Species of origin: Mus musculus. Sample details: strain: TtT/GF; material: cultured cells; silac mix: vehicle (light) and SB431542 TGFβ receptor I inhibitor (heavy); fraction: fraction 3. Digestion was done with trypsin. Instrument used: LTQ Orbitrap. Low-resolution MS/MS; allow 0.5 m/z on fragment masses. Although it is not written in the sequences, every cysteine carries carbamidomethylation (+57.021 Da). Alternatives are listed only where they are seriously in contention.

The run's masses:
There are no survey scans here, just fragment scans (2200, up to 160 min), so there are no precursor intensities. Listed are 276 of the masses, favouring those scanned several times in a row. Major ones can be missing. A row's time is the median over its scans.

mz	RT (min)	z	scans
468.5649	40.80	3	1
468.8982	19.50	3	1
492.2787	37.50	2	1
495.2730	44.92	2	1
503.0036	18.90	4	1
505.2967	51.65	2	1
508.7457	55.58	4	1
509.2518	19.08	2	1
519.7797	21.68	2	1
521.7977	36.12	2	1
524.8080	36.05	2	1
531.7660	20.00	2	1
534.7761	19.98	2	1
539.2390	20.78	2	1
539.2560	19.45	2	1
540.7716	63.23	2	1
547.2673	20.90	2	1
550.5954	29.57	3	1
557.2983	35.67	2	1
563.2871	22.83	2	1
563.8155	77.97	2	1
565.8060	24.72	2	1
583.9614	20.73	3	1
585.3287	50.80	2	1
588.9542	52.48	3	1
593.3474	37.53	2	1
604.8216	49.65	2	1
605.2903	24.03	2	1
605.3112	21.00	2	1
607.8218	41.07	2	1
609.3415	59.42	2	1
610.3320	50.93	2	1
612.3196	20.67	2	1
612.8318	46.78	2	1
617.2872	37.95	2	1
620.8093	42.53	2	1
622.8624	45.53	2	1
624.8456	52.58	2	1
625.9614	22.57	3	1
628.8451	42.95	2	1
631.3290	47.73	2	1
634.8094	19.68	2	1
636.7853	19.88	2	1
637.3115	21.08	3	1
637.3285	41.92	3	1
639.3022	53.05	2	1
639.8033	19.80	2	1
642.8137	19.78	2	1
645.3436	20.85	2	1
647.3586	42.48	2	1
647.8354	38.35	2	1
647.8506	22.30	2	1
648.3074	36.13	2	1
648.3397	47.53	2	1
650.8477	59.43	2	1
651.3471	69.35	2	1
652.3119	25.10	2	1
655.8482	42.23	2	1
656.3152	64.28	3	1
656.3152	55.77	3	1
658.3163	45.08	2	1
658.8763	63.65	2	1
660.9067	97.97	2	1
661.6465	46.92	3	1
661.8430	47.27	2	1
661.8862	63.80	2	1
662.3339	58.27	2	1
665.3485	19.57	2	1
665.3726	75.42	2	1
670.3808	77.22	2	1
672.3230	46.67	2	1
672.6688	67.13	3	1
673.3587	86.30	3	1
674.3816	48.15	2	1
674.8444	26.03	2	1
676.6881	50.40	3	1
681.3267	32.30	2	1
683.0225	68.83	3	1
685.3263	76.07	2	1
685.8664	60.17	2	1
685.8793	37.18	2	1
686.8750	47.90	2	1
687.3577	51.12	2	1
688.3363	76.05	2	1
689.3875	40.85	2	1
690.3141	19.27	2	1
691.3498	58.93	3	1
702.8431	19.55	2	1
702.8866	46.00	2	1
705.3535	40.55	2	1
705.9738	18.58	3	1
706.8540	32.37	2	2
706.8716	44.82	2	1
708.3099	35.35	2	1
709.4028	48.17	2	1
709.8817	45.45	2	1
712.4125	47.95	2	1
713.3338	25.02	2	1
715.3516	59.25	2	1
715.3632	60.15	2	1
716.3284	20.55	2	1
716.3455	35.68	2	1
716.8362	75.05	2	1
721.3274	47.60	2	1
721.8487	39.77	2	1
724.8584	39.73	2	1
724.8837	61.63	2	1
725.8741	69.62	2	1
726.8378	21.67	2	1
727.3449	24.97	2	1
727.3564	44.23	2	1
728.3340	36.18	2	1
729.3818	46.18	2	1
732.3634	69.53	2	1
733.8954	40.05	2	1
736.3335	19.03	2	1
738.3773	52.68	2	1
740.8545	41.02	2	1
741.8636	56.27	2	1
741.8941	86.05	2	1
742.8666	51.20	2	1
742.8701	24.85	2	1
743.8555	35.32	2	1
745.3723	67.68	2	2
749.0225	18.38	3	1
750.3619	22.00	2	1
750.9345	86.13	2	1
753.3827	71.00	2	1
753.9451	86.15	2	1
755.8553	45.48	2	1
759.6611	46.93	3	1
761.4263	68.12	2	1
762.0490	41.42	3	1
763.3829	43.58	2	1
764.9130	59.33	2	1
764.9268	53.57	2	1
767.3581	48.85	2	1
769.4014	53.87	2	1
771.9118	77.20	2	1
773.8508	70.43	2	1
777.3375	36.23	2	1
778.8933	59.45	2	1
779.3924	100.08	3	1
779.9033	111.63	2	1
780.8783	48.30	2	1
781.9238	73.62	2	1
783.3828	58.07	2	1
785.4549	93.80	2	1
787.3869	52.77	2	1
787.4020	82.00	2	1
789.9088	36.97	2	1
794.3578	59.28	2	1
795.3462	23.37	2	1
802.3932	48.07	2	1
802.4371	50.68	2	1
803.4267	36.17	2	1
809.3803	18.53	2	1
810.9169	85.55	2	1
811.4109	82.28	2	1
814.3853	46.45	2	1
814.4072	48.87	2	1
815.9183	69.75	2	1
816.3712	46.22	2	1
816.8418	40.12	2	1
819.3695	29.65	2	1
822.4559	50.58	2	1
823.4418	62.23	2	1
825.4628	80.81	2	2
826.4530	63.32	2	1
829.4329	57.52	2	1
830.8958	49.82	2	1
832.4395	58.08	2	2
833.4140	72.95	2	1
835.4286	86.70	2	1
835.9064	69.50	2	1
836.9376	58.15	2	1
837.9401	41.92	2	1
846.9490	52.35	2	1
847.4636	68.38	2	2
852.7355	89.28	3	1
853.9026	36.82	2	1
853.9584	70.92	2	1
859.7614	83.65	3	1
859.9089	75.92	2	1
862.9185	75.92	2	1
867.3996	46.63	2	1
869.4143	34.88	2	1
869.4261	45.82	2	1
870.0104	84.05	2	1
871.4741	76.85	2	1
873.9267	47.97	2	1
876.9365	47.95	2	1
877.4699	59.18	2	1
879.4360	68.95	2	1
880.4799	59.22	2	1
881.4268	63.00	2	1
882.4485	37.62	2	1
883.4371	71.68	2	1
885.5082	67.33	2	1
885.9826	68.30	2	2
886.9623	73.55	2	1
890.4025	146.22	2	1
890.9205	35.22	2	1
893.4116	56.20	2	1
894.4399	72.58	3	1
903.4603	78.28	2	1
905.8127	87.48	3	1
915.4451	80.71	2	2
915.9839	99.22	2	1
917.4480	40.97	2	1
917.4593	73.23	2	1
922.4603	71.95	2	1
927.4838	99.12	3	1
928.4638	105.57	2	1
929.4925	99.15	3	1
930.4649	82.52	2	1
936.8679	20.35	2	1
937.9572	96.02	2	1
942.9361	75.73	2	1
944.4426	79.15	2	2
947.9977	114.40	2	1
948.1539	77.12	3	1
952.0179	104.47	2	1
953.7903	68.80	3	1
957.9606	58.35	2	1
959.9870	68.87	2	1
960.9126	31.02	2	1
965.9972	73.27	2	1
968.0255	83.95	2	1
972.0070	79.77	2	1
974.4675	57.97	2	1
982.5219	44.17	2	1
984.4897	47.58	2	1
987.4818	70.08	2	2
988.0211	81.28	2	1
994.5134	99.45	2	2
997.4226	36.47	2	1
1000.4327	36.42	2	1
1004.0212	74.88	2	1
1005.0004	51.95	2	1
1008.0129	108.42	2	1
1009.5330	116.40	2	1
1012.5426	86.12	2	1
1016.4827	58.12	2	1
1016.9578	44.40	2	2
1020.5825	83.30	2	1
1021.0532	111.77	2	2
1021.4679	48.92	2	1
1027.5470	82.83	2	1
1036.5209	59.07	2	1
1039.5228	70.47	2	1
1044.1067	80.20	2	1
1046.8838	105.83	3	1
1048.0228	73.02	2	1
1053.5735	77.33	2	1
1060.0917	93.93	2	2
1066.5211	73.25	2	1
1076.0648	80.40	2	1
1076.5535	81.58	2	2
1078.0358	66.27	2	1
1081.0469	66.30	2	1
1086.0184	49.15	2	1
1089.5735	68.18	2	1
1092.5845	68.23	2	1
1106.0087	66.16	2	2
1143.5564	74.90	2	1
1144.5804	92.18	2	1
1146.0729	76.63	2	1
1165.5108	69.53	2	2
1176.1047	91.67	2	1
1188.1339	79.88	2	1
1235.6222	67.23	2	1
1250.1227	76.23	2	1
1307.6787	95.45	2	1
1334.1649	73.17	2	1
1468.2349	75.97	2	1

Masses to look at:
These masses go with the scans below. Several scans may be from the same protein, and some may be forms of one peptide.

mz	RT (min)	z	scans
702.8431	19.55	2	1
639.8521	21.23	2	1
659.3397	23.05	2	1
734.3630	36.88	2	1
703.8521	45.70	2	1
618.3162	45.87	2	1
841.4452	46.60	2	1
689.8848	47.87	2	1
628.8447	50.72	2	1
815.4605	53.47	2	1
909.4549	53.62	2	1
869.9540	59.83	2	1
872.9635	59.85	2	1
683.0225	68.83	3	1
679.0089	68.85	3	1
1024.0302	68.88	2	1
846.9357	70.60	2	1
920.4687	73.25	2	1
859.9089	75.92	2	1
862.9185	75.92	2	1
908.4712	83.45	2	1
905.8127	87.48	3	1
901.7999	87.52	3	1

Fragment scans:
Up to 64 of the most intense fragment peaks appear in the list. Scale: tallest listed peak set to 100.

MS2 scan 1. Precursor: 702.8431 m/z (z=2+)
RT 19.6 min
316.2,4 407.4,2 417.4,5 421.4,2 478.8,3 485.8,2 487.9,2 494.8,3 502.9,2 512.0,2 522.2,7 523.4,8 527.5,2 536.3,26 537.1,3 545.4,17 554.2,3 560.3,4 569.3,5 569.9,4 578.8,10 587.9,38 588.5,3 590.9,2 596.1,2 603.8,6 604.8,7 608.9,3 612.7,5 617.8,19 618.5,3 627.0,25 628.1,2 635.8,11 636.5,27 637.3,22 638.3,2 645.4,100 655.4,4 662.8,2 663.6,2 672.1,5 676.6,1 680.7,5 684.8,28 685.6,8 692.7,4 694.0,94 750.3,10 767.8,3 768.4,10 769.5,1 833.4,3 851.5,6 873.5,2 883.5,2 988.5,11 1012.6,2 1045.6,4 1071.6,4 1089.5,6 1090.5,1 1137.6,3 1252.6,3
Marked peaks:
316.2 → y2 +YK[+6.0201]
417.4 → y3 +T
554.2 → y4 +H
655.4 → y5 +T
768.4 → y6 +I
1012.6 → y8 +ED
587.9 → y9(2+) +R[+6.0201]
645.4 → y10(2+) +D
522.2 → b4
750.3 → b6 +DI
851.5 → b7 +T
988.5 → b8 +H
1089.5 → b9 +T
545.4 → b9(2+)
1252.6 → b10 +Y
627.0 → b10(2+)
536.3 → y4-H2O
578.8 → y9-H2O(2+)
636.5 → y10-H2O(2+)
833.4 → b7-H2O
1071.6 → b9-H2O
617.8 → b10-H2O(2+)
694.0 → precursor-H2O(2+)
769.5 → y6 13C
1090.5 → b9 13C
Hits:
1. DDR[+6.0201]EDITHTYK[+6.0201], very strong, 99%
Source protein: Protein-glutamine gamma-glutamyltransferase 2 (Tgm2, P21981)

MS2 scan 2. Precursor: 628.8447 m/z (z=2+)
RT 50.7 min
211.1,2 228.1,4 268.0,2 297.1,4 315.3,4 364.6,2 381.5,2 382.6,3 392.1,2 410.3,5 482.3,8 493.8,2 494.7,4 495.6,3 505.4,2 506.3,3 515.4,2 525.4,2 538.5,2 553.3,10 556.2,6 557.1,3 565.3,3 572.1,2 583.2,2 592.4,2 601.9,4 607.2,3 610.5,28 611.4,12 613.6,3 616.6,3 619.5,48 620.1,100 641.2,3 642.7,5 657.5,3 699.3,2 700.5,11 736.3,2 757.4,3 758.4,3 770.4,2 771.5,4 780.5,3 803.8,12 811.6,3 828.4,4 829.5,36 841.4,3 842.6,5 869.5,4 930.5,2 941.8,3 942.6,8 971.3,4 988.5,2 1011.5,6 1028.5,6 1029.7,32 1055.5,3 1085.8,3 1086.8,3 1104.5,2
Marked peaks:
482.3 → y4
553.3 → y5 +A
700.5 → y6 +F
829.5 → y7 +E
942.6 → y8 +I
1029.7 → y9 +S
228.1 → b2 +LN
315.3 → b3 +S
1104.5 → b10
1011.5 → y9-H2O
211.1 → b2-NH3
297.1 → b3-H2O
410.3 → b4-H2O
757.4 → b7-H2O
620.1 → precursor-H2O(2+)
Hits:
1. LNSIEFADTIK[+6.0201], very strong, 99%
Source protein: Transferrin receptor protein 1 (Tfrc, Q62351)

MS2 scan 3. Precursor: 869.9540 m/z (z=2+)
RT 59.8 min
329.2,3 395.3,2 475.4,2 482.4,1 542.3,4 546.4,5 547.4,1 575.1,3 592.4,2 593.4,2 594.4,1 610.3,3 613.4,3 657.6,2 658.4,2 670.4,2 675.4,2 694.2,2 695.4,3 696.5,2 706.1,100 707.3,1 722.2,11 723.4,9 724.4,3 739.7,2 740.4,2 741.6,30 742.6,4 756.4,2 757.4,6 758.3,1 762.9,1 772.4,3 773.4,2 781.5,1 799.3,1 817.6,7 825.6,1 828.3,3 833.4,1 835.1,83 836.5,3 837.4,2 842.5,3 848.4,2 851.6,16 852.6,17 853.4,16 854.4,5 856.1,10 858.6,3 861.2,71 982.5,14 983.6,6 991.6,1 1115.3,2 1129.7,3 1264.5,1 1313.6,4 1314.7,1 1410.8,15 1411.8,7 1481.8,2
Marked peaks:
475.4 → y4
546.4 → y5 +A
675.4 → y6 +E
772.4 → y7 +P
982.5 → y9 +LP
1129.7 → y10 +F
1313.6 → y12 +PS
1410.8 → y13 +P
706.1 → y13(2+)
741.6 → y14(2+) +A
329.2 → b3 +QEA
610.3 → b6 +PPS
757.4 → b7 +F
851.6 → y8-H2O
740.4 → b7-NH3
842.5 → a8
852.6 → y8-NH3 or b8-H2O
861.2 → precursor-H2O(2+)
547.4 → y5 13C
758.3 → b7 13C
983.6 → y9 13C
1314.7 → y12 13C
1411.8 → y13 13C
Hits:
1. QEAPPSFLPPEASQLK, very strong, 99%
Source protein: Heterogeneous nuclear ribonucleoprotein U-like protein 1 (Hnrnpul1, Q8VDM6)

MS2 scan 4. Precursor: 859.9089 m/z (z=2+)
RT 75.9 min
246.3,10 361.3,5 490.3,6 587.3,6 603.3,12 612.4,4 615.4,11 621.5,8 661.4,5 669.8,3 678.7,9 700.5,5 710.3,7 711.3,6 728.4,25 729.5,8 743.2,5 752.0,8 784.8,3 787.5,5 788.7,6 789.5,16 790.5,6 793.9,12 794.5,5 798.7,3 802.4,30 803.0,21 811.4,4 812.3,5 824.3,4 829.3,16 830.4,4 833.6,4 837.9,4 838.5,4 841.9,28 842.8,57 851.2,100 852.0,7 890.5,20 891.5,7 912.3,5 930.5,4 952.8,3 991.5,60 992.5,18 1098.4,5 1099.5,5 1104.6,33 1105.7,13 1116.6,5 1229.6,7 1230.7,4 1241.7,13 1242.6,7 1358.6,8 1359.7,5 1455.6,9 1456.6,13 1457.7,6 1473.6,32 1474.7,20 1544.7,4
Marked peaks:
246.3 → y2 +AR
361.3 → y3 +D
490.3 → y4 +E
603.3 → y5 +L
789.5 → y6 +W
890.5 → y7 +T
991.5 → y8 +T
1104.6 → y9 +L
1241.7 → y10 +H
621.5 → y10(2+)
678.7 → y11(2+) +N
752.0 → y12(2+) +F
802.4 → y13(2+) +T
728.4 → b6
829.3 → b7 +T
930.5 → b8 +T
1116.6 → b9 +W
1229.6 → b10 +L
1358.6 → b11 +E
1473.6 → b12 +D
1544.7 → b13 +A
710.3 → b6-H2O
811.4 → b7-H2O
812.3 → b7-NH3
912.3 → b8-H2O
1098.4 → b9-H2O
1455.6 → b12-H2O
1456.6 → b12-NH3
587.3 → a5
700.5 → a6
615.4 → b5 or b10(2+)
851.2 → precursor-H2O(2+)
729.5 → b6 13C
790.5 → y6 13C
830.4 → b7 13C
891.5 → y7 13C
992.5 → y8 13C
1105.7 → y9 13C
1230.7 → b10 13C
1242.6 → y10 13C
1359.7 → b11 13C
1457.7 → b12-NH3 13C
1474.7 → b12 13C
Hits:
1. DTFNHLTTWLEDAR, very strong, 99%
Source protein: Ras-related protein Rab-2A (Rab2a, P53994)

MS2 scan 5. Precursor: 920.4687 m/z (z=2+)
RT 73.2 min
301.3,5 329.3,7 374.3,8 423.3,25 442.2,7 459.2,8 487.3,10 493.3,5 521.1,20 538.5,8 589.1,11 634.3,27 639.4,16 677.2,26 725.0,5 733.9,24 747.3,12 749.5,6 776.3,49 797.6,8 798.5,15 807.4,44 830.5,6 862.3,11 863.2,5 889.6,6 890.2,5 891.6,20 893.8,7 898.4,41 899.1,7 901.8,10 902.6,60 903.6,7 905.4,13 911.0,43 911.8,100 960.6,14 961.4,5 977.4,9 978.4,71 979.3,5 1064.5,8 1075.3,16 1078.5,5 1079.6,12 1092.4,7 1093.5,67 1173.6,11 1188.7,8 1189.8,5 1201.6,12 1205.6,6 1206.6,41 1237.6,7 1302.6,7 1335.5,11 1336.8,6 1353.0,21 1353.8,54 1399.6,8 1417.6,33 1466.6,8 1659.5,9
Marked peaks:
423.3 → y3 +NQR[+6.0201]
639.4 → y5 +TD
776.3 → y6 +H
891.6 → y7 +D
978.4 → y8 +S
1093.5 → y9 +D
1206.6 → y10 +I
1353.8 → y11 +F
677.2 → y11(2+)
1466.6 → y12 +I
733.9 → y12(2+)
807.4 → y13(2+) +F
374.3 → b3 +ILF
487.3 → b4 +I
634.3 → b5 +F
747.3 → b6 +I
862.3 → b7 +D
1064.5 → b9 +SD
1201.6 → b10 +H
1302.6 → b11 +T
1417.6 → b12 +D
830.5 → b14(2+) +NQ
521.1 → y4-NH3
1075.3 → y9-H2O
1335.5 → y11-H2O
725.0 → y12-H2O(2+)
798.5 → y13-H2O(2+)
1399.6 → b12-H2O
459.2 → a4
1173.6 → a10
911.8 → precursor-H2O(2+)
863.2 → b7 13C
979.3 → y8 13C
Hits:
1. ILFIFIDSDHTDNQR[+6.0201], very strong, 99%
Source protein: Protein disulfide-isomerase (P4hb, P09103)

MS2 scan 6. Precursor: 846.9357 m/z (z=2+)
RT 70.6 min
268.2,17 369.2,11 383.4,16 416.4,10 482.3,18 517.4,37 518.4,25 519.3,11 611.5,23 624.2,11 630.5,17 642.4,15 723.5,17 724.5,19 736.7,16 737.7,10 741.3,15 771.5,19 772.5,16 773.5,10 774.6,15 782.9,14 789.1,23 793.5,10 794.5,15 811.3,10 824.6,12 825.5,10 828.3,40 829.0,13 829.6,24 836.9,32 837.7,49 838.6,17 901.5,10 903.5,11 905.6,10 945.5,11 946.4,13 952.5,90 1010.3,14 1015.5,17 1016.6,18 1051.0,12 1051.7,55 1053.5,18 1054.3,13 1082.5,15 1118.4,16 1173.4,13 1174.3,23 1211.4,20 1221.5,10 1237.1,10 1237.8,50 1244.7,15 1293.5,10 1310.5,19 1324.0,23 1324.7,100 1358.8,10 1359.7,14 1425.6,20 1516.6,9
Marked peaks:
268.2 → y2 +SR[+6.0201]
383.4 → y3 +D
482.3 → y4 +V
611.5 → y5 +E
724.5 → y6 +L
952.5 → y8 +NN
1051.7 → y9 +V
1237.8 → y10 +W
1324.7 → y11 +S
369.2 → b4
642.4 → b6 +SW
741.3 → b7 +V
1082.5 → b10 +NNL
1425.6 → b13 +EVD
517.4 → y9-H2O(2+)
624.2 → b6-H2O
723.5 → b7-H2O
837.7 → precursor-H2O(2+)
Hits:
1. SPAISWVNNLEVDSR[+6.0201], very strong, 99%
Source protein: UDP-glucose:glycoprotein glucosyltransferase 1 (Uggt1, Q6P5E4)

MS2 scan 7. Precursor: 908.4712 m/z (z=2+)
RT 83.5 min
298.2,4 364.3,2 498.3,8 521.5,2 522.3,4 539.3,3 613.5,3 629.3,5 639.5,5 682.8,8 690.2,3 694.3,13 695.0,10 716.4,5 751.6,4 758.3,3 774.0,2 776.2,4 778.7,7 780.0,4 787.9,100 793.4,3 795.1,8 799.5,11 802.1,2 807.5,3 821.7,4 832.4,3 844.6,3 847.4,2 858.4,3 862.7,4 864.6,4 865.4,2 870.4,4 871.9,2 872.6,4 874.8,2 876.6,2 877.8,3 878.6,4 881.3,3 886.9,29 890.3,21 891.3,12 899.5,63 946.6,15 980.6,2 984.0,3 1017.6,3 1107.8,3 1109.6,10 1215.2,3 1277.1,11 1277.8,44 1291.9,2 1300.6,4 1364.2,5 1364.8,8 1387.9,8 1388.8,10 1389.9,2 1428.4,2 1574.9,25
Marked peaks:
498.3 → y4
613.5 → y5 +D
799.5 → y7 +GE
946.6 → y8 +F
1109.6 → y9 +Y
1277.8 → y11 +PA
639.5 → y11(2+)
1364.8 → y12 +S
682.8 → y12(2+)
1574.9 → y14 +PL
787.9 → y14(2+)
844.6 → y15(2+) +L
539.3 → b5
1017.6 → b9
521.5 → b5-H2O
899.5 → precursor-H2O(2+)
Hits:
1. QLPLSPAYFGEDGIFR[+6.0201], very strong, 99%
Source protein: Pre-B-cell leukemia transcription factor-interacting protein 1 (Pbxip1, Q3TVI8)

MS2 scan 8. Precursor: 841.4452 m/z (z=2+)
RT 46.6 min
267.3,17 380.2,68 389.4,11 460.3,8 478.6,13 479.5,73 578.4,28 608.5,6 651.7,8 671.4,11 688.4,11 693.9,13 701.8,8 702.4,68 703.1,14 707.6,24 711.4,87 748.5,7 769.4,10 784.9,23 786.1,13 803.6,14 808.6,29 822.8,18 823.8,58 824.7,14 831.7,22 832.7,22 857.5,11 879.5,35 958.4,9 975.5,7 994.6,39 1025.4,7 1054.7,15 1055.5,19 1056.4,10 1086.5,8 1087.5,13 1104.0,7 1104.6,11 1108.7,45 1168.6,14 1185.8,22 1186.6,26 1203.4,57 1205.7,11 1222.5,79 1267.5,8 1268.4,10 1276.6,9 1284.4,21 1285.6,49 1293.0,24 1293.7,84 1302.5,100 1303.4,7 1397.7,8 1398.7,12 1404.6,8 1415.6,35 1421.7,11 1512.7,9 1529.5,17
Marked peaks:
267.3 → y2 +NK[+6.0201]
380.2 → y3 +L
479.5 → y4 +V
578.4 → y5 +V
707.6 → y6 +E
808.6 → y7 +T
879.5 → y8 +A
994.6 → y9 +D
1108.7 → y10 +N
1222.5 → y11 +N
1293.7 → y12 +A
1421.7 → y13 +Q
711.4 → y13(2+)
784.9 → y14(2+) +F
389.4 → b3 +IFQ
460.3 → b4 +A
688.4 → b6 +NN
803.6 → b7 +D
975.5 → b9 +AT
1104.6 → b10 +E
1203.4 → b11 +V
1302.5 → b12 +V
1415.6 → b13 +L
1205.7 → y11-NH3
1276.6 → y12-NH3
671.4 → b6-NH3
857.5 → b8-NH3
958.4 → b9-NH3
1086.5 → b10-H2O
1087.5 → b10-NH3
1186.6 → b11-NH3
1285.6 → b12-NH3
1397.7 → b13-H2O
1398.7 → b13-NH3
1512.7 → b14-NH3
832.7 → precursor-H2O(2+)
1303.4 → b12 13C
Hits:
1. IFQANNDATEVVLNK[+6.0201], very strong, 99%
Source protein: Neuropilin-2 (Nrp2, O35375)

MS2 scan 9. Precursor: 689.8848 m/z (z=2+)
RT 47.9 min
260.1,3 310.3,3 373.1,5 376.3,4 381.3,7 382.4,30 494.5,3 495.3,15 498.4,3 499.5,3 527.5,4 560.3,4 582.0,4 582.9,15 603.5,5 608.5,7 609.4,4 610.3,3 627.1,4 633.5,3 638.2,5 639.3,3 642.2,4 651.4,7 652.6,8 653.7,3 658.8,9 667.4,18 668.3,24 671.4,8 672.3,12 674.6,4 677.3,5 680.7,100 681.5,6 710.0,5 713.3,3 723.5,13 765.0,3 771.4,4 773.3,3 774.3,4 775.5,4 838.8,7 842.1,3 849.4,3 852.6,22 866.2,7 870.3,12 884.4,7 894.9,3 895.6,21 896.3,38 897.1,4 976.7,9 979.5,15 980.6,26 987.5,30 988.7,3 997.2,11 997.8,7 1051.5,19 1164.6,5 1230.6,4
Marked peaks:
382.4 → y3 +SNR[+6.0201]
495.3 → y4 +I
608.5 → y5 +L
723.5 → y6 +D
852.6 → y7 +E
980.6 → y8 +Q
1051.5 → y9 +A
1164.6 → y10 +L
582.9 → y10(2+)
633.5 → y11(2+) +T
527.5 → b5
771.4 → b7 +ED
997.8 → b9 +LI
310.3 → b3-H2O
381.3 → b4-H2O
979.5 → b9-H2O
499.5 → a5
680.7 → precursor-H2O(2+)
Hits:
1. LTLAQEDLISNR[+6.0201], very strong, 99%
Source protein: Early endosome antigen 1 (Eea1, Q8BL66)

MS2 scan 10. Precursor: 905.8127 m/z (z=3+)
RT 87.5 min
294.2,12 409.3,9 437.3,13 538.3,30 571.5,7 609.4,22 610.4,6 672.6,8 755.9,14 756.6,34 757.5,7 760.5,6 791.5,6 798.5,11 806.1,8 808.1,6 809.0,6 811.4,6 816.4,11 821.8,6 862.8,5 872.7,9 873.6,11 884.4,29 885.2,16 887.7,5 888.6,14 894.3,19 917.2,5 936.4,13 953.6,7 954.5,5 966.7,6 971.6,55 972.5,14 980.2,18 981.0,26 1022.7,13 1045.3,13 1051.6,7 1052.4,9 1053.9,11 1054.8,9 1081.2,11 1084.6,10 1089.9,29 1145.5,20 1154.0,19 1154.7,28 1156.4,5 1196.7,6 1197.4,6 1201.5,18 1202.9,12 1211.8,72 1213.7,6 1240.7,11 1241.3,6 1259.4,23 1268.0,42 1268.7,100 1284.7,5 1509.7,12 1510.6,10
Marked peaks:
294.2 → y2 +IR[+6.0201]
409.3 → y3 +D
538.3 → y4 +E
609.4 → y5 +A
756.6 → y6 +F
884.4 → y7 +Q
971.6 → y8 +S
1084.6 → y9 +L
1213.7 → y10 +E
1284.7 → y11 +A
1022.7 → y18(2+)
1240.7 → y22(2+)
672.6 → b6
816.4 → b15(2+)
981.0 → b18(2+) +LSQ
1053.9 → b19(2+) +F
1089.9 → b20(2+) +A
1154.0 → b21(2+) +E
1211.8 → b22(2+) +D
1268.0 → b23(2+) +I
953.6 → y8-H2O
1196.7 → y10-NH3
1045.3 → b19-H2O(2+)
1202.9 → b22-H2O(2+)
1259.4 → b23-H2O(2+)
798.5 → a8
1145.5 → b21-H2O(2+) or b21-NH3(2+)
610.4 → y5 13C
757.5 → y6 13C
885.2 → y7 13C
972.5 → y8 13C
Hits:
1. TK[+6.0201]PPLEPGTVLYEAELSQFAEDIR[+6.0201], very strong, 99%
Source protein: Protein Niban 1 (Niban1, Q3UW53)

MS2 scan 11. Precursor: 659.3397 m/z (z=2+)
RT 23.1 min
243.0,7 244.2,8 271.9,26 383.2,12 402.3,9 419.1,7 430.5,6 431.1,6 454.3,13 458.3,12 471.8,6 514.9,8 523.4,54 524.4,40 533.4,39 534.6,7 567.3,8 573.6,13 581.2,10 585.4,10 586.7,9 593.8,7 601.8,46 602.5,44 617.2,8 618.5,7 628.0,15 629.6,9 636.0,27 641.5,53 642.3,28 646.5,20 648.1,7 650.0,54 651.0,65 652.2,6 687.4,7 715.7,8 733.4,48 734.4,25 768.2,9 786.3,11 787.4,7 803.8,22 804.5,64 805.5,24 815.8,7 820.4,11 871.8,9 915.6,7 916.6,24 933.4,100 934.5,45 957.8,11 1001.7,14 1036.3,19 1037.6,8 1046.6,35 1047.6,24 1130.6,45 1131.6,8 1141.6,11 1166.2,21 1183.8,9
Marked peaks:
419.1 → y3 +HEK[+6.0201]
533.4 → y4 +N
646.5 → y5 +I
733.4 → y6 +S
804.5 → y7 +A
933.4 → y8 +E
1046.6 → y9 +I
573.6 → y10(2+) +V
601.8 → y11(2+) +G
271.9 → b3 +DGV
585.4 → b6 +IEA
402.3 → y3-NH3
915.6 → y8-H2O
514.9 → y9-H2O(2+)
567.3 → b6-H2O
244.2 → a3
650.0 → precursor-H2O(2+)
534.6 → y4 13C
734.4 → y6 13C
805.5 → y7 13C
934.5 → y8 13C
1047.6 → y9 13C
Hits:
1. DGVIEASINHEK[+6.0201], very strong, 99%
Source protein: 26S proteasome non-ATPase regulatory subunit 3 (Psmd3, P14685)

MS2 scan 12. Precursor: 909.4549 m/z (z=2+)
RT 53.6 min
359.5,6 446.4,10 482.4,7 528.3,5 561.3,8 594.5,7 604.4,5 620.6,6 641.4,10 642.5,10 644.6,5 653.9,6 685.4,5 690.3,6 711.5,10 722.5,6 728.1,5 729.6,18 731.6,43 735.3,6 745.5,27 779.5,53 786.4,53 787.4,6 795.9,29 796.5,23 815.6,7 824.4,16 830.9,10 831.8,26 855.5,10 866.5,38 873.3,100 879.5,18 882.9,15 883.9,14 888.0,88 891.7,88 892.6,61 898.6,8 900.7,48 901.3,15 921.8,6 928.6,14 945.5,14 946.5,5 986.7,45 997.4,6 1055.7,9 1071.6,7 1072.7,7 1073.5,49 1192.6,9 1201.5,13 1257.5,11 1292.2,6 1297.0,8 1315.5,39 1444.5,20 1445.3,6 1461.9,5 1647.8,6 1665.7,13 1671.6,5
Marked peaks:
482.4 → y4
642.5 → y5 +C
729.6 → y6 +S
786.4 → y7 +G
873.3 → y8 +S
986.7 → y9 +L
1073.5 → y10 +S
1201.5 → y11 +Q
1315.5 → y12 +N
1444.5 → y13 +E
779.5 → y14(2+) +L
745.5 → b6
945.5 → b8 +SL
1665.7 → b15
711.5 → y6-H2O
855.5 → y8-H2O
528.3 → y10-H2O(2+)
815.6 → b7-NH3
928.6 → b8-NH3
1071.6 → b10-H2O
1072.7 → b10-NH3
1647.8 → b15-H2O
900.7 → precursor-H2O(2+)
901.3 → precursor-NH3(2+)
787.4 → y7 13C
946.5 → b8 13C
Hits:
1. FLLENQSLSGSCESLK[+6.0201], very strong, 99%
Source protein: Golgb1 protein (Golgb1, B2RWW2)

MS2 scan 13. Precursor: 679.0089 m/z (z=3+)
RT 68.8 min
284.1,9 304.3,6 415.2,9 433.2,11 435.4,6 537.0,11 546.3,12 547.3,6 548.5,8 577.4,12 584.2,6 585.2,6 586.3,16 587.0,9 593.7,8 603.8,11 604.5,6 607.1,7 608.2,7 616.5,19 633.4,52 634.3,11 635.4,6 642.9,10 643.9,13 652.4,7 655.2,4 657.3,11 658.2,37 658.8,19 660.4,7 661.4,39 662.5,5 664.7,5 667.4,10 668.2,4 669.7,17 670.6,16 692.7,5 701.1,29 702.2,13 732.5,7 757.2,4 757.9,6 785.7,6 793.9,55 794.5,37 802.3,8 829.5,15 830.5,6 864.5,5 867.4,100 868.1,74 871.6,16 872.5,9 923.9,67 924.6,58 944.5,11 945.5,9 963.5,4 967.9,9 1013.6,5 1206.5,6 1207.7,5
Marked peaks:
304.3 → y2 +ER
433.2 → y3 +E
546.3 → y4 +I
633.4 → y5 +S
829.5 → y7 +PV
944.5 → y8 +D
537.0 → y9(2+) +K
586.3 → y10(2+) +V
701.1 → y12(2+) +ND
793.9 → y13(2+) +W
867.4 → y14(2+) +F
923.9 → y15(2+) +I
967.9 → y16(2+) +S
864.5 → b7
963.5 → b8 +V
1206.5 → b10 +KD
603.8 → b10(2+)
652.4 → b11(2+) +P
802.3 → b14(2+) +VSI
577.4 → y10-H2O(2+)
284.1 → b3-H2O
415.2 → y3-H2O or y7(2+)
616.5 → y15(3+) or y5-NH3
547.3 → y4 13C
634.3 → y5 13C
830.5 → y7 13C
1207.7 → b10 13C
Hits:
1. TSIFWNDVKDPVSIEER, very strong, 99%
Source protein: Eukaryotic translation initiation factor 3 subunit B (Eif3b, Q8JZQ9)

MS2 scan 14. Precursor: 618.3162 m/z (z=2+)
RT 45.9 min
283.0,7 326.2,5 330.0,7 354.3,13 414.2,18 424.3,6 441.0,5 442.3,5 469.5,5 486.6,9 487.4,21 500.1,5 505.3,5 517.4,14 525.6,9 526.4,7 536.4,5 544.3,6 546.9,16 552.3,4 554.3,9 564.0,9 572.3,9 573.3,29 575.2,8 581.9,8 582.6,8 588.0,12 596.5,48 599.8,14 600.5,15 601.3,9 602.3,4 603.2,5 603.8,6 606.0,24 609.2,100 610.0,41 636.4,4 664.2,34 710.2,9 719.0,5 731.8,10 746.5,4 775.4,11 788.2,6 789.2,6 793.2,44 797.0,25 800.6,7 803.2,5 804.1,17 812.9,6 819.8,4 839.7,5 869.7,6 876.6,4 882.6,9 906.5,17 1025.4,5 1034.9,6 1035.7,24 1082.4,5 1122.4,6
Marked peaks:
354.3 → y3 +NSK[+6.0201]
517.4 → y4 +Y
664.2 → y5 +F
793.2 → y6 +E
906.5 → y7 +L
1035.7 → y8 +E
1122.4 → y9 +S
330.0 → b3 +LSE
572.3 → b5 +LE
882.6 → b7 +FY
775.4 → y6-H2O
554.3 → b5-H2O
544.3 → a5
609.2 → precursor-H2O(2+)
Hits:
1. LSELEFYNSK[+6.0201], very strong, 99%
Source protein: Periplakin (Ppl, Q9R269)

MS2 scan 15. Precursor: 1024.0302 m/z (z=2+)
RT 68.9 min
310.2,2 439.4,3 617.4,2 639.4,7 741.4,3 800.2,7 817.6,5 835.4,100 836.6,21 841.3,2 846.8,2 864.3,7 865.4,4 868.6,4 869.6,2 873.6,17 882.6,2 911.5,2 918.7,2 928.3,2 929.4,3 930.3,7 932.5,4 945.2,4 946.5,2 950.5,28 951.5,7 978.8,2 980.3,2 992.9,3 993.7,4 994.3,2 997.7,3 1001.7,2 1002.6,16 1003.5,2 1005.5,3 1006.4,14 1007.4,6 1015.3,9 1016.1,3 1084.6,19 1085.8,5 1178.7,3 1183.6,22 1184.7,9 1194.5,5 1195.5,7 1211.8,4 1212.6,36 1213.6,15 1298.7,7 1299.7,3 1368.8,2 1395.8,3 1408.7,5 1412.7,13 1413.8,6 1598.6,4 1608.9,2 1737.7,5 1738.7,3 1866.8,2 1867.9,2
Marked peaks:
310.2 → y2 +ER[+6.0201]
439.4 → y3 +E
639.4 → y5 +SI
835.4 → y7 +PV
950.5 → y8 +D
1084.6 → y9 +K[+6.0201]
1183.6 → y10 +V
1298.7 → y11 +D
1412.7 → y12 +N
1598.6 → y13 +W
873.6 → y14(2+) +F
864.3 → b7
1212.6 → b10 +VK[+6.0201]D
1408.7 → b12 +PV
1608.9 → b14 +SI
1737.7 → b15 +E
1866.8 → b16 +E
817.6 → y7-H2O
932.5 → y8-H2O
1395.8 → y12-NH3
946.5 → b8-NH3
1194.5 → b10-H2O
1195.5 → b10-NH3
1015.3 → precursor-H2O(2+)
836.6 → y7 13C
865.4 → b7 13C
951.5 → y8 13C
1085.8 → y9 13C
1184.7 → y10 13C
1213.6 → b10 13C
1299.7 → y11 13C
1413.8 → y12 13C
1738.7 → b15 13C
1867.9 → b16 13C
Hits:
1. TSIFWNDVK[+6.0201]DPVSIEER[+6.0201], very strong, 99%
Source protein: Eukaryotic translation initiation factor 3 subunit B (Eif3b, Q8JZQ9)

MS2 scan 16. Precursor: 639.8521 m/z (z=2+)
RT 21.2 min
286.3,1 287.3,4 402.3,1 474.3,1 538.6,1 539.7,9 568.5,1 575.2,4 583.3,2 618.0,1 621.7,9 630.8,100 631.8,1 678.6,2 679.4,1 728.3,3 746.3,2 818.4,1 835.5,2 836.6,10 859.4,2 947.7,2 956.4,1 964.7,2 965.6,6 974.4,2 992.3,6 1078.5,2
Marked peaks:
287.3 → y2 +K[+6.0201]K[+6.0201]
402.3 → y3 +D
836.6 → y7
965.6 → y8 +E
539.7 → y9(2+) +I
575.2 → y10(2+) +A
947.7 → y8-H2O
583.3 → b6-H2O
746.3 → b7-H2O
859.4 → b8-H2O
630.8 → precursor-H2O(2+)
Hits:
1. EAIEGTYIDK[+6.0201]K[+6.0201], very strong, 99%
Source protein: Small ribosomal subunit protein uS17 (Rps11, P62281)

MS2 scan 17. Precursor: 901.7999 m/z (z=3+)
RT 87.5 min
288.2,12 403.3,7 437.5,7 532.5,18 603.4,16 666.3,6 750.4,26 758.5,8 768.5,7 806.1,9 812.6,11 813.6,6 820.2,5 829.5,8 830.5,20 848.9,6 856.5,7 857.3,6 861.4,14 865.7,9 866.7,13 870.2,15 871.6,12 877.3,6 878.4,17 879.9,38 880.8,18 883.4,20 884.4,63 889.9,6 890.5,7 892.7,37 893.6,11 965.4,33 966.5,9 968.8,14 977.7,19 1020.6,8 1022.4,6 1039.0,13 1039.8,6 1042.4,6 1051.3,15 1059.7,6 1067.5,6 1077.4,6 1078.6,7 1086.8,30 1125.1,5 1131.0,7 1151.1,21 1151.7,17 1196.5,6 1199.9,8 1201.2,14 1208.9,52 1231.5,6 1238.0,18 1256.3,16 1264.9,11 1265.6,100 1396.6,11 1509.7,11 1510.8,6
Marked peaks:
288.2 → y2 +IR
403.3 → y3 +D
532.5 → y4 +E
603.4 → y5 +A
750.4 → y6 +F
878.4 → y7 +Q
965.4 → y8 +S
1078.6 → y9 +L
1238.0 → y22(2+)
666.3 → b6
1020.6 → b10
870.2 → b16(2+)
977.7 → b18(2+) +SQ
1051.3 → b19(2+) +F
1086.8 → b20(2+) +A
1151.1 → b21(2+) +E
1208.9 → b22(2+) +D
1265.6 → b23(2+) +I
968.8 → b18-H2O(2+)
1256.3 → b23-H2O(2+)
966.5 → y8 13C
Hits:
1. TKPPLEPGTVLYEAELSQFAEDIR, very strong, 99%
Source protein: Protein Niban 1 (Niban1, Q3UW53)

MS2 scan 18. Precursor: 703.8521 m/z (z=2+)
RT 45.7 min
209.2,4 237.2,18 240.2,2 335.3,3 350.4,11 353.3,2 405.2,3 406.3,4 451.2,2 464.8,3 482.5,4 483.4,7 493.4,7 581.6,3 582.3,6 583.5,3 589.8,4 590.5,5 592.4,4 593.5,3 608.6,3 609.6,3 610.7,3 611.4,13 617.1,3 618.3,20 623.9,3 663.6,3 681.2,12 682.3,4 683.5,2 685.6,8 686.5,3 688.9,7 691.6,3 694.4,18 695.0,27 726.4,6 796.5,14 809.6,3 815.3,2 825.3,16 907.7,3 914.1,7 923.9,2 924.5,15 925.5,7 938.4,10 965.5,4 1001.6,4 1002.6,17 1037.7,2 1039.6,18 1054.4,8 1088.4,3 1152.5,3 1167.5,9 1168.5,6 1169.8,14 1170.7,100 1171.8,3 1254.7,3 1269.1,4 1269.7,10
Marked peaks:
240.2 → y2 +SK[+6.0201]
353.3 → y3 +L
482.5 → y4 +E
611.4 → y5 +E
726.4 → y6 +D
825.3 → y7 +V
924.5 → y8 +V
1039.6 → y9 +D
1170.7 → y10 +M
1269.7 → y11 +V
237.2 → b2 +HV
582.3 → b5 +MDV
681.2 → b6 +V
796.5 → b7 +D
925.5 → b8 +E
1054.4 → b9 +E
1167.5 → b10 +L
1254.7 → b11 +S
335.3 → y3-H2O
1152.5 → y10-H2O
209.2 → a2
695.0 → precursor-H2O(2+)
682.3 → b6 13C
1168.5 → b10 13C
1171.8 → y10 13C
Hits:
1. HVMDVVDEELSK[+6.0201], very strong, 99%
Source protein: Lon protease homolog, mitochondrial (Lonp1, Q8CGK3)

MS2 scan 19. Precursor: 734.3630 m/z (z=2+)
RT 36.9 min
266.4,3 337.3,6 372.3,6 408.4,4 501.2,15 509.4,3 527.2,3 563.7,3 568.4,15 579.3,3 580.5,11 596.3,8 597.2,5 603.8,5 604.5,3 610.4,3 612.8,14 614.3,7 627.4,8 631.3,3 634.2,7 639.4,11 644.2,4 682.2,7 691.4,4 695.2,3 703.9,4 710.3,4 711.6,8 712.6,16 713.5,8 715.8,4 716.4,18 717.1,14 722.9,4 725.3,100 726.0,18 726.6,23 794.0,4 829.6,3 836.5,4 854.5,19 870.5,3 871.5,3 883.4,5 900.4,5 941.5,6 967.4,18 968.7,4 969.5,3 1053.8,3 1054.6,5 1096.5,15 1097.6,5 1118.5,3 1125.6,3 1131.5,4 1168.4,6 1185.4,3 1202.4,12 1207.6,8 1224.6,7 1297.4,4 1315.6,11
Marked peaks:
337.3 → y3 +ALK[+6.0201]
408.4 → y4 +A
568.4 → y5 +C
639.4 → y6 +A
854.5 → y8 +QS
967.4 → y9 +L
1096.5 → y10 +E
1224.6 → y11 +Q
612.8 → y11(2+)
501.2 → b4
614.3 → b5 +L
900.4 → b8 +QSA
1131.5 → b10 +CA
1202.4 → b11 +A
1315.6 → b12 +L
836.5 → y8-H2O
1207.6 → y11-NH3
596.3 → b5-H2O
883.4 → b8-NH3
1185.4 → b11-NH3
725.3 → precursor-H2O(2+)
1097.6 → y10 13C
Hits:
1. NEQELQSACAALK[+6.0201], very strong, 99%
Source protein: Golgb1 protein (Golgb1, B2RWW2)

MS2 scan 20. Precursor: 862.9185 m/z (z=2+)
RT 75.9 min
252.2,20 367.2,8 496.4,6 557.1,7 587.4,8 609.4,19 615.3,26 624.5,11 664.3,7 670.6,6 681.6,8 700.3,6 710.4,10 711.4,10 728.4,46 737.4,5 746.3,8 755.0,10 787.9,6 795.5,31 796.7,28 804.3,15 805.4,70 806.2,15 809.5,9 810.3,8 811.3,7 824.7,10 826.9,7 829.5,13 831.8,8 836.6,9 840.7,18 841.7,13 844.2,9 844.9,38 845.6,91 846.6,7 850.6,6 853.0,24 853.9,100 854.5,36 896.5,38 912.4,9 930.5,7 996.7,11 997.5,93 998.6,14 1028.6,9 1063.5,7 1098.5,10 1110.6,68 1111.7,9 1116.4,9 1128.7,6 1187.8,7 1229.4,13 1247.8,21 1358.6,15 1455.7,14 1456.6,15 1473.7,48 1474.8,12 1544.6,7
Relative to scan 4, the neutral mass is about 6.02 Da heavier. Recurring here: that scan's b6, b7, b8, b9, b11 and b12. Shifted by that mass: scan 4's y2 to 252.2, y3 to 367.2, y4 to 496.4, y5 to 609.4, y6 to 795.5.
Marked peaks:
252.2 → y2 +AR[+6.0201]
367.2 → y3 +D
496.4 → y4 +E
609.4 → y5 +L
795.5 → y6 +W
896.5 → y7 +T
997.5 → y8 +T
1110.6 → y9 +L
1247.8 → y10 +H
624.5 → y10(2+)
681.6 → y11(2+) +N
755.0 → y12(2+) +F
805.4 → y13(2+) +T
615.3 → b5
728.4 → b6 +L
829.5 → b7 +T
930.5 → b8 +T
1116.4 → b9 +W
1358.6 → b11 +LE
1473.7 → b12 +D
737.4 → b12(2+)
710.4 → b6-H2O
711.4 → b6-NH3
912.4 → b8-H2O
1098.5 → b9-H2O
1455.7 → b12-H2O
587.4 → a5
700.3 → a6
853.9 → precursor-H2O(2+)
998.6 → y8 13C
1111.7 → y9 13C
1474.8 → b12 13C
Hits:
1. DTFNHLTTWLEDAR[+6.0201], very strong, 99%
Source protein: Ras-related protein Rab-2A (Rab2a, P53994)

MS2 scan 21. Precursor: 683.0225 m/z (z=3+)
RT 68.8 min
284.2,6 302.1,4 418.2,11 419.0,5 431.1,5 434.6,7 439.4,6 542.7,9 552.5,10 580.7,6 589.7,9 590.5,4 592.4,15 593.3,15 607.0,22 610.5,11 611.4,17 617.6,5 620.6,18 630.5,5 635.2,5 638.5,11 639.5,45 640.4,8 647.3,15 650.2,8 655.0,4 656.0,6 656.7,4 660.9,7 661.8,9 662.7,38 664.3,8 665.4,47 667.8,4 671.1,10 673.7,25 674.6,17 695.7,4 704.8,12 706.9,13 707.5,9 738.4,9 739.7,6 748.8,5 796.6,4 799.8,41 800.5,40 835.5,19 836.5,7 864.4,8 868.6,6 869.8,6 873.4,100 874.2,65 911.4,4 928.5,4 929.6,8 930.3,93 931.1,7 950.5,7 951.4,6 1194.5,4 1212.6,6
The same neutral mass as scan 15, at another charge and at about the same time. The peaks in common include that scan's b7, b10, y3, y5, y7, y8 and y14(2+).
Marked peaks:
439.4 → y3 +EER[+6.0201]
552.5 → y4 +I
639.5 → y5 +S
738.4 → y6 +V
835.5 → y7 +P
950.5 → y8 +D
592.4 → y10(2+) +VK[+6.0201]
650.2 → y11(2+) +D
706.9 → y12(2+) +N
799.8 → y13(2+) +W
873.4 → y14(2+) +F
930.3 → y15(2+) +I
620.6 → y15(3+)
302.1 → b3 +TSI
864.4 → b7
1212.6 → b10 +VK[+6.0201]D
607.0 → b10(2+)
704.8 → b12(2+) +PV
869.8 → b15(2+) +SIE
284.2 → b3-H2O
640.4 → y5 13C
836.5 → y7 13C
Hits:
1. TSIFWNDVK[+6.0201]DPVSIEER[+6.0201], very strong, 99%
Source protein: Eukaryotic translation initiation factor 3 subunit B (Eif3b, Q8JZQ9)

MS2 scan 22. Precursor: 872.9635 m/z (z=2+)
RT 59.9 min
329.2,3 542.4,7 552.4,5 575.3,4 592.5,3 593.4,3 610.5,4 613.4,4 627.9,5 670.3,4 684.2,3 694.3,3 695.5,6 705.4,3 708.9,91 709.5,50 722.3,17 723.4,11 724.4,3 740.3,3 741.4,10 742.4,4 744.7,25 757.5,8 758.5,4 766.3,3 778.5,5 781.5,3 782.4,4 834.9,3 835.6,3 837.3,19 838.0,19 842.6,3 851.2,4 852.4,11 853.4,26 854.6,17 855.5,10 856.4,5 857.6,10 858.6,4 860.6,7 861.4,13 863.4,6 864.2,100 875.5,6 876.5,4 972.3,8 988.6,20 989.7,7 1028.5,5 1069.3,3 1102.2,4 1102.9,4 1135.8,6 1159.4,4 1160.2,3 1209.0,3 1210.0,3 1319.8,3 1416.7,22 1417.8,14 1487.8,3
Compared with scan 3, this peptide measures about 6.02 Da heavier. The peaks in common include that scan's b3, b6 and b7. Moved by the same mass: scan 3's y5 to 552.4, y7 to 778.5, y9 to 988.6, y10 to 1135.8, y12 to 1319.8.
Marked peaks:
552.4 → y5
778.5 → y7 +PE
875.5 → y8 +P
988.6 → y9 +L
1135.8 → y10 +F
1319.8 → y12 +PS
1416.7 → y13 +P
708.9 → y13(2+)
1487.8 → y14 +A
744.7 → y14(2+)
329.2 → b3 +QEA
610.5 → b6 +PPS
757.5 → b7 +F
857.6 → y8-H2O
592.5 → b6-H2O
593.4 → b6-NH3
740.3 → b7-NH3
852.4 → b8-H2O
853.4 → b8-NH3
864.2 → precursor-H2O(2+)
758.5 → b7 13C
876.5 → y8 13C
989.7 → y9 13C
1417.8 → y13 13C
Hits:
1. QEAPPSFLPPEASQLK[+6.0201], very strong, 99%
Source protein: Heterogeneous nuclear ribonucleoprotein U-like protein 1 (Hnrnpul1, Q8VDM6)

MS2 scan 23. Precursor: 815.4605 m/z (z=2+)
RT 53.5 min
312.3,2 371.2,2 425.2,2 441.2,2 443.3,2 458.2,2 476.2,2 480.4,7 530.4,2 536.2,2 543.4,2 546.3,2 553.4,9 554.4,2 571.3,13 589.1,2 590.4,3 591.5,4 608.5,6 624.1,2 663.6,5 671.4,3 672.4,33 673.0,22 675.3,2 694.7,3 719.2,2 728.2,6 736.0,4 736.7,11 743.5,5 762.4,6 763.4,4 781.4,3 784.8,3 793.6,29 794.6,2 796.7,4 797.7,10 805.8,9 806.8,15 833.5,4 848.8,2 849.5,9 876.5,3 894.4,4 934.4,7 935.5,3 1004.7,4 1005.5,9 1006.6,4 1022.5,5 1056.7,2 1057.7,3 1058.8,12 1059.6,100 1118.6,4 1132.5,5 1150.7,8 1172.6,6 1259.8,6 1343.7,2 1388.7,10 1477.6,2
Marked peaks:
480.4 → y4
608.5 → y5 +Q
736.7 → y6 +Q
849.5 → y7 +L
1059.6 → y9 +PI
1172.6 → y10 +L
1259.8 → y11 +S
1388.7 → y12 +E
371.2 → b3 +LQE
458.2 → b4 +S
571.3 → b5 +L
781.4 → b7 +PI
894.4 → b8 +L
1022.5 → b9 +Q
1150.7 → b10 +Q
590.4 → y5-H2O
591.5 → y5-NH3
441.2 → b4-NH3
553.4 → b5-H2O
876.5 → b8-H2O
1004.7 → b9-H2O
1005.5 → b9-NH3
543.4 → a5
1006.6 → b9-NH3 13C
Hits:
1. LQESLPILQQPTEK[+6.0201], very strong, 99%
Source protein: Perilipin-3 (Plin3, Q9DBG5)

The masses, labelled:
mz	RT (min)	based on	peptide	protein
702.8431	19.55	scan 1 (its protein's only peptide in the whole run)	DDR[+6.0201]EDITHTYK[+6.0201]	Tgm2 (rests on one peptide)
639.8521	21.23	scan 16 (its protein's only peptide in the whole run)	EAIEGTYIDK[+6.0201]K[+6.0201]	Rps11 (rests on one peptide)
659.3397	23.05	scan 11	DGVIEASINHEK[+6.0201]	Psmd3
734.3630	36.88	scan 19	NEQELQSACAALK[+6.0201]	Golgb1
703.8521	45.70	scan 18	HVMDVVDEELSK[+6.0201]	Lonp1
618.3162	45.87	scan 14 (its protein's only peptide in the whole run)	LSELEFYNSK[+6.0201]	Ppl (rests on one peptide)
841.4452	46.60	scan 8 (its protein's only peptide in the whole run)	IFQANNDATEVVLNK[+6.0201]	Nrp2 (rests on one peptide)
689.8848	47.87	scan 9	LTLAQEDLISNR[+6.0201]	Eea1
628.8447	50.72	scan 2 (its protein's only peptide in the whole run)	LNSIEFADTIK[+6.0201]	Tfrc (rests on one peptide)
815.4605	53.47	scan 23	LQESLPILQQPTEK[+6.0201]	Plin3
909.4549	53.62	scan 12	FLLENQSLSGSCESLK[+6.0201]	Golgb1
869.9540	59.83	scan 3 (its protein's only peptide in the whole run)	QEAPPSFLPPEASQLK	Hnrnpul1 (rests on one peptide)
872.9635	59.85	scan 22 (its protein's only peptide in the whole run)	QEAPPSFLPPEASQLK[+6.0201]	Hnrnpul1 (rests on one peptide)
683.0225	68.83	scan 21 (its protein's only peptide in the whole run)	TSIFWNDVK[+6.0201]DPVSIEER[+6.0201]	Eif3b (rests on one peptide)
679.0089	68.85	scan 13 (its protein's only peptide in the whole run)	TSIFWNDVKDPVSIEER	Eif3b (rests on one peptide)
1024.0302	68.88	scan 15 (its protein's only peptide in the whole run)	TSIFWNDVK[+6.0201]DPVSIEER[+6.0201]	Eif3b (rests on one peptide)
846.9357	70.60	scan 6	SPAISWVNNLEVDSR[+6.0201]	Uggt1
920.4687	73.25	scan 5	ILFIFIDSDHTDNQR[+6.0201]	P4hb
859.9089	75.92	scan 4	DTFNHLTTWLEDAR	Rab2a
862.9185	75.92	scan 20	DTFNHLTTWLEDAR[+6.0201]	Rab2a
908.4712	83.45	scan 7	QLPLSPAYFGEDGIFR[+6.0201]	Pbxip1
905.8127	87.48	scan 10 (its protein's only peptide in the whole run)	TK[+6.0201]PPLEPGTVLYEAELSQFAEDIR[+6.0201]	Niban1 (rests on one peptide)
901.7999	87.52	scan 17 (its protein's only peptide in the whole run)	TKPPLEPGTVLYEAELSQFAEDIR	Niban1 (rests on one peptide)

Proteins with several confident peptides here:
- Scans 12 and 19: 2 peptides of Golgb1 protein (Golgb1, B2RWW2). These scans cover residues 395-407 and 1547-1562 of its 3238 residues.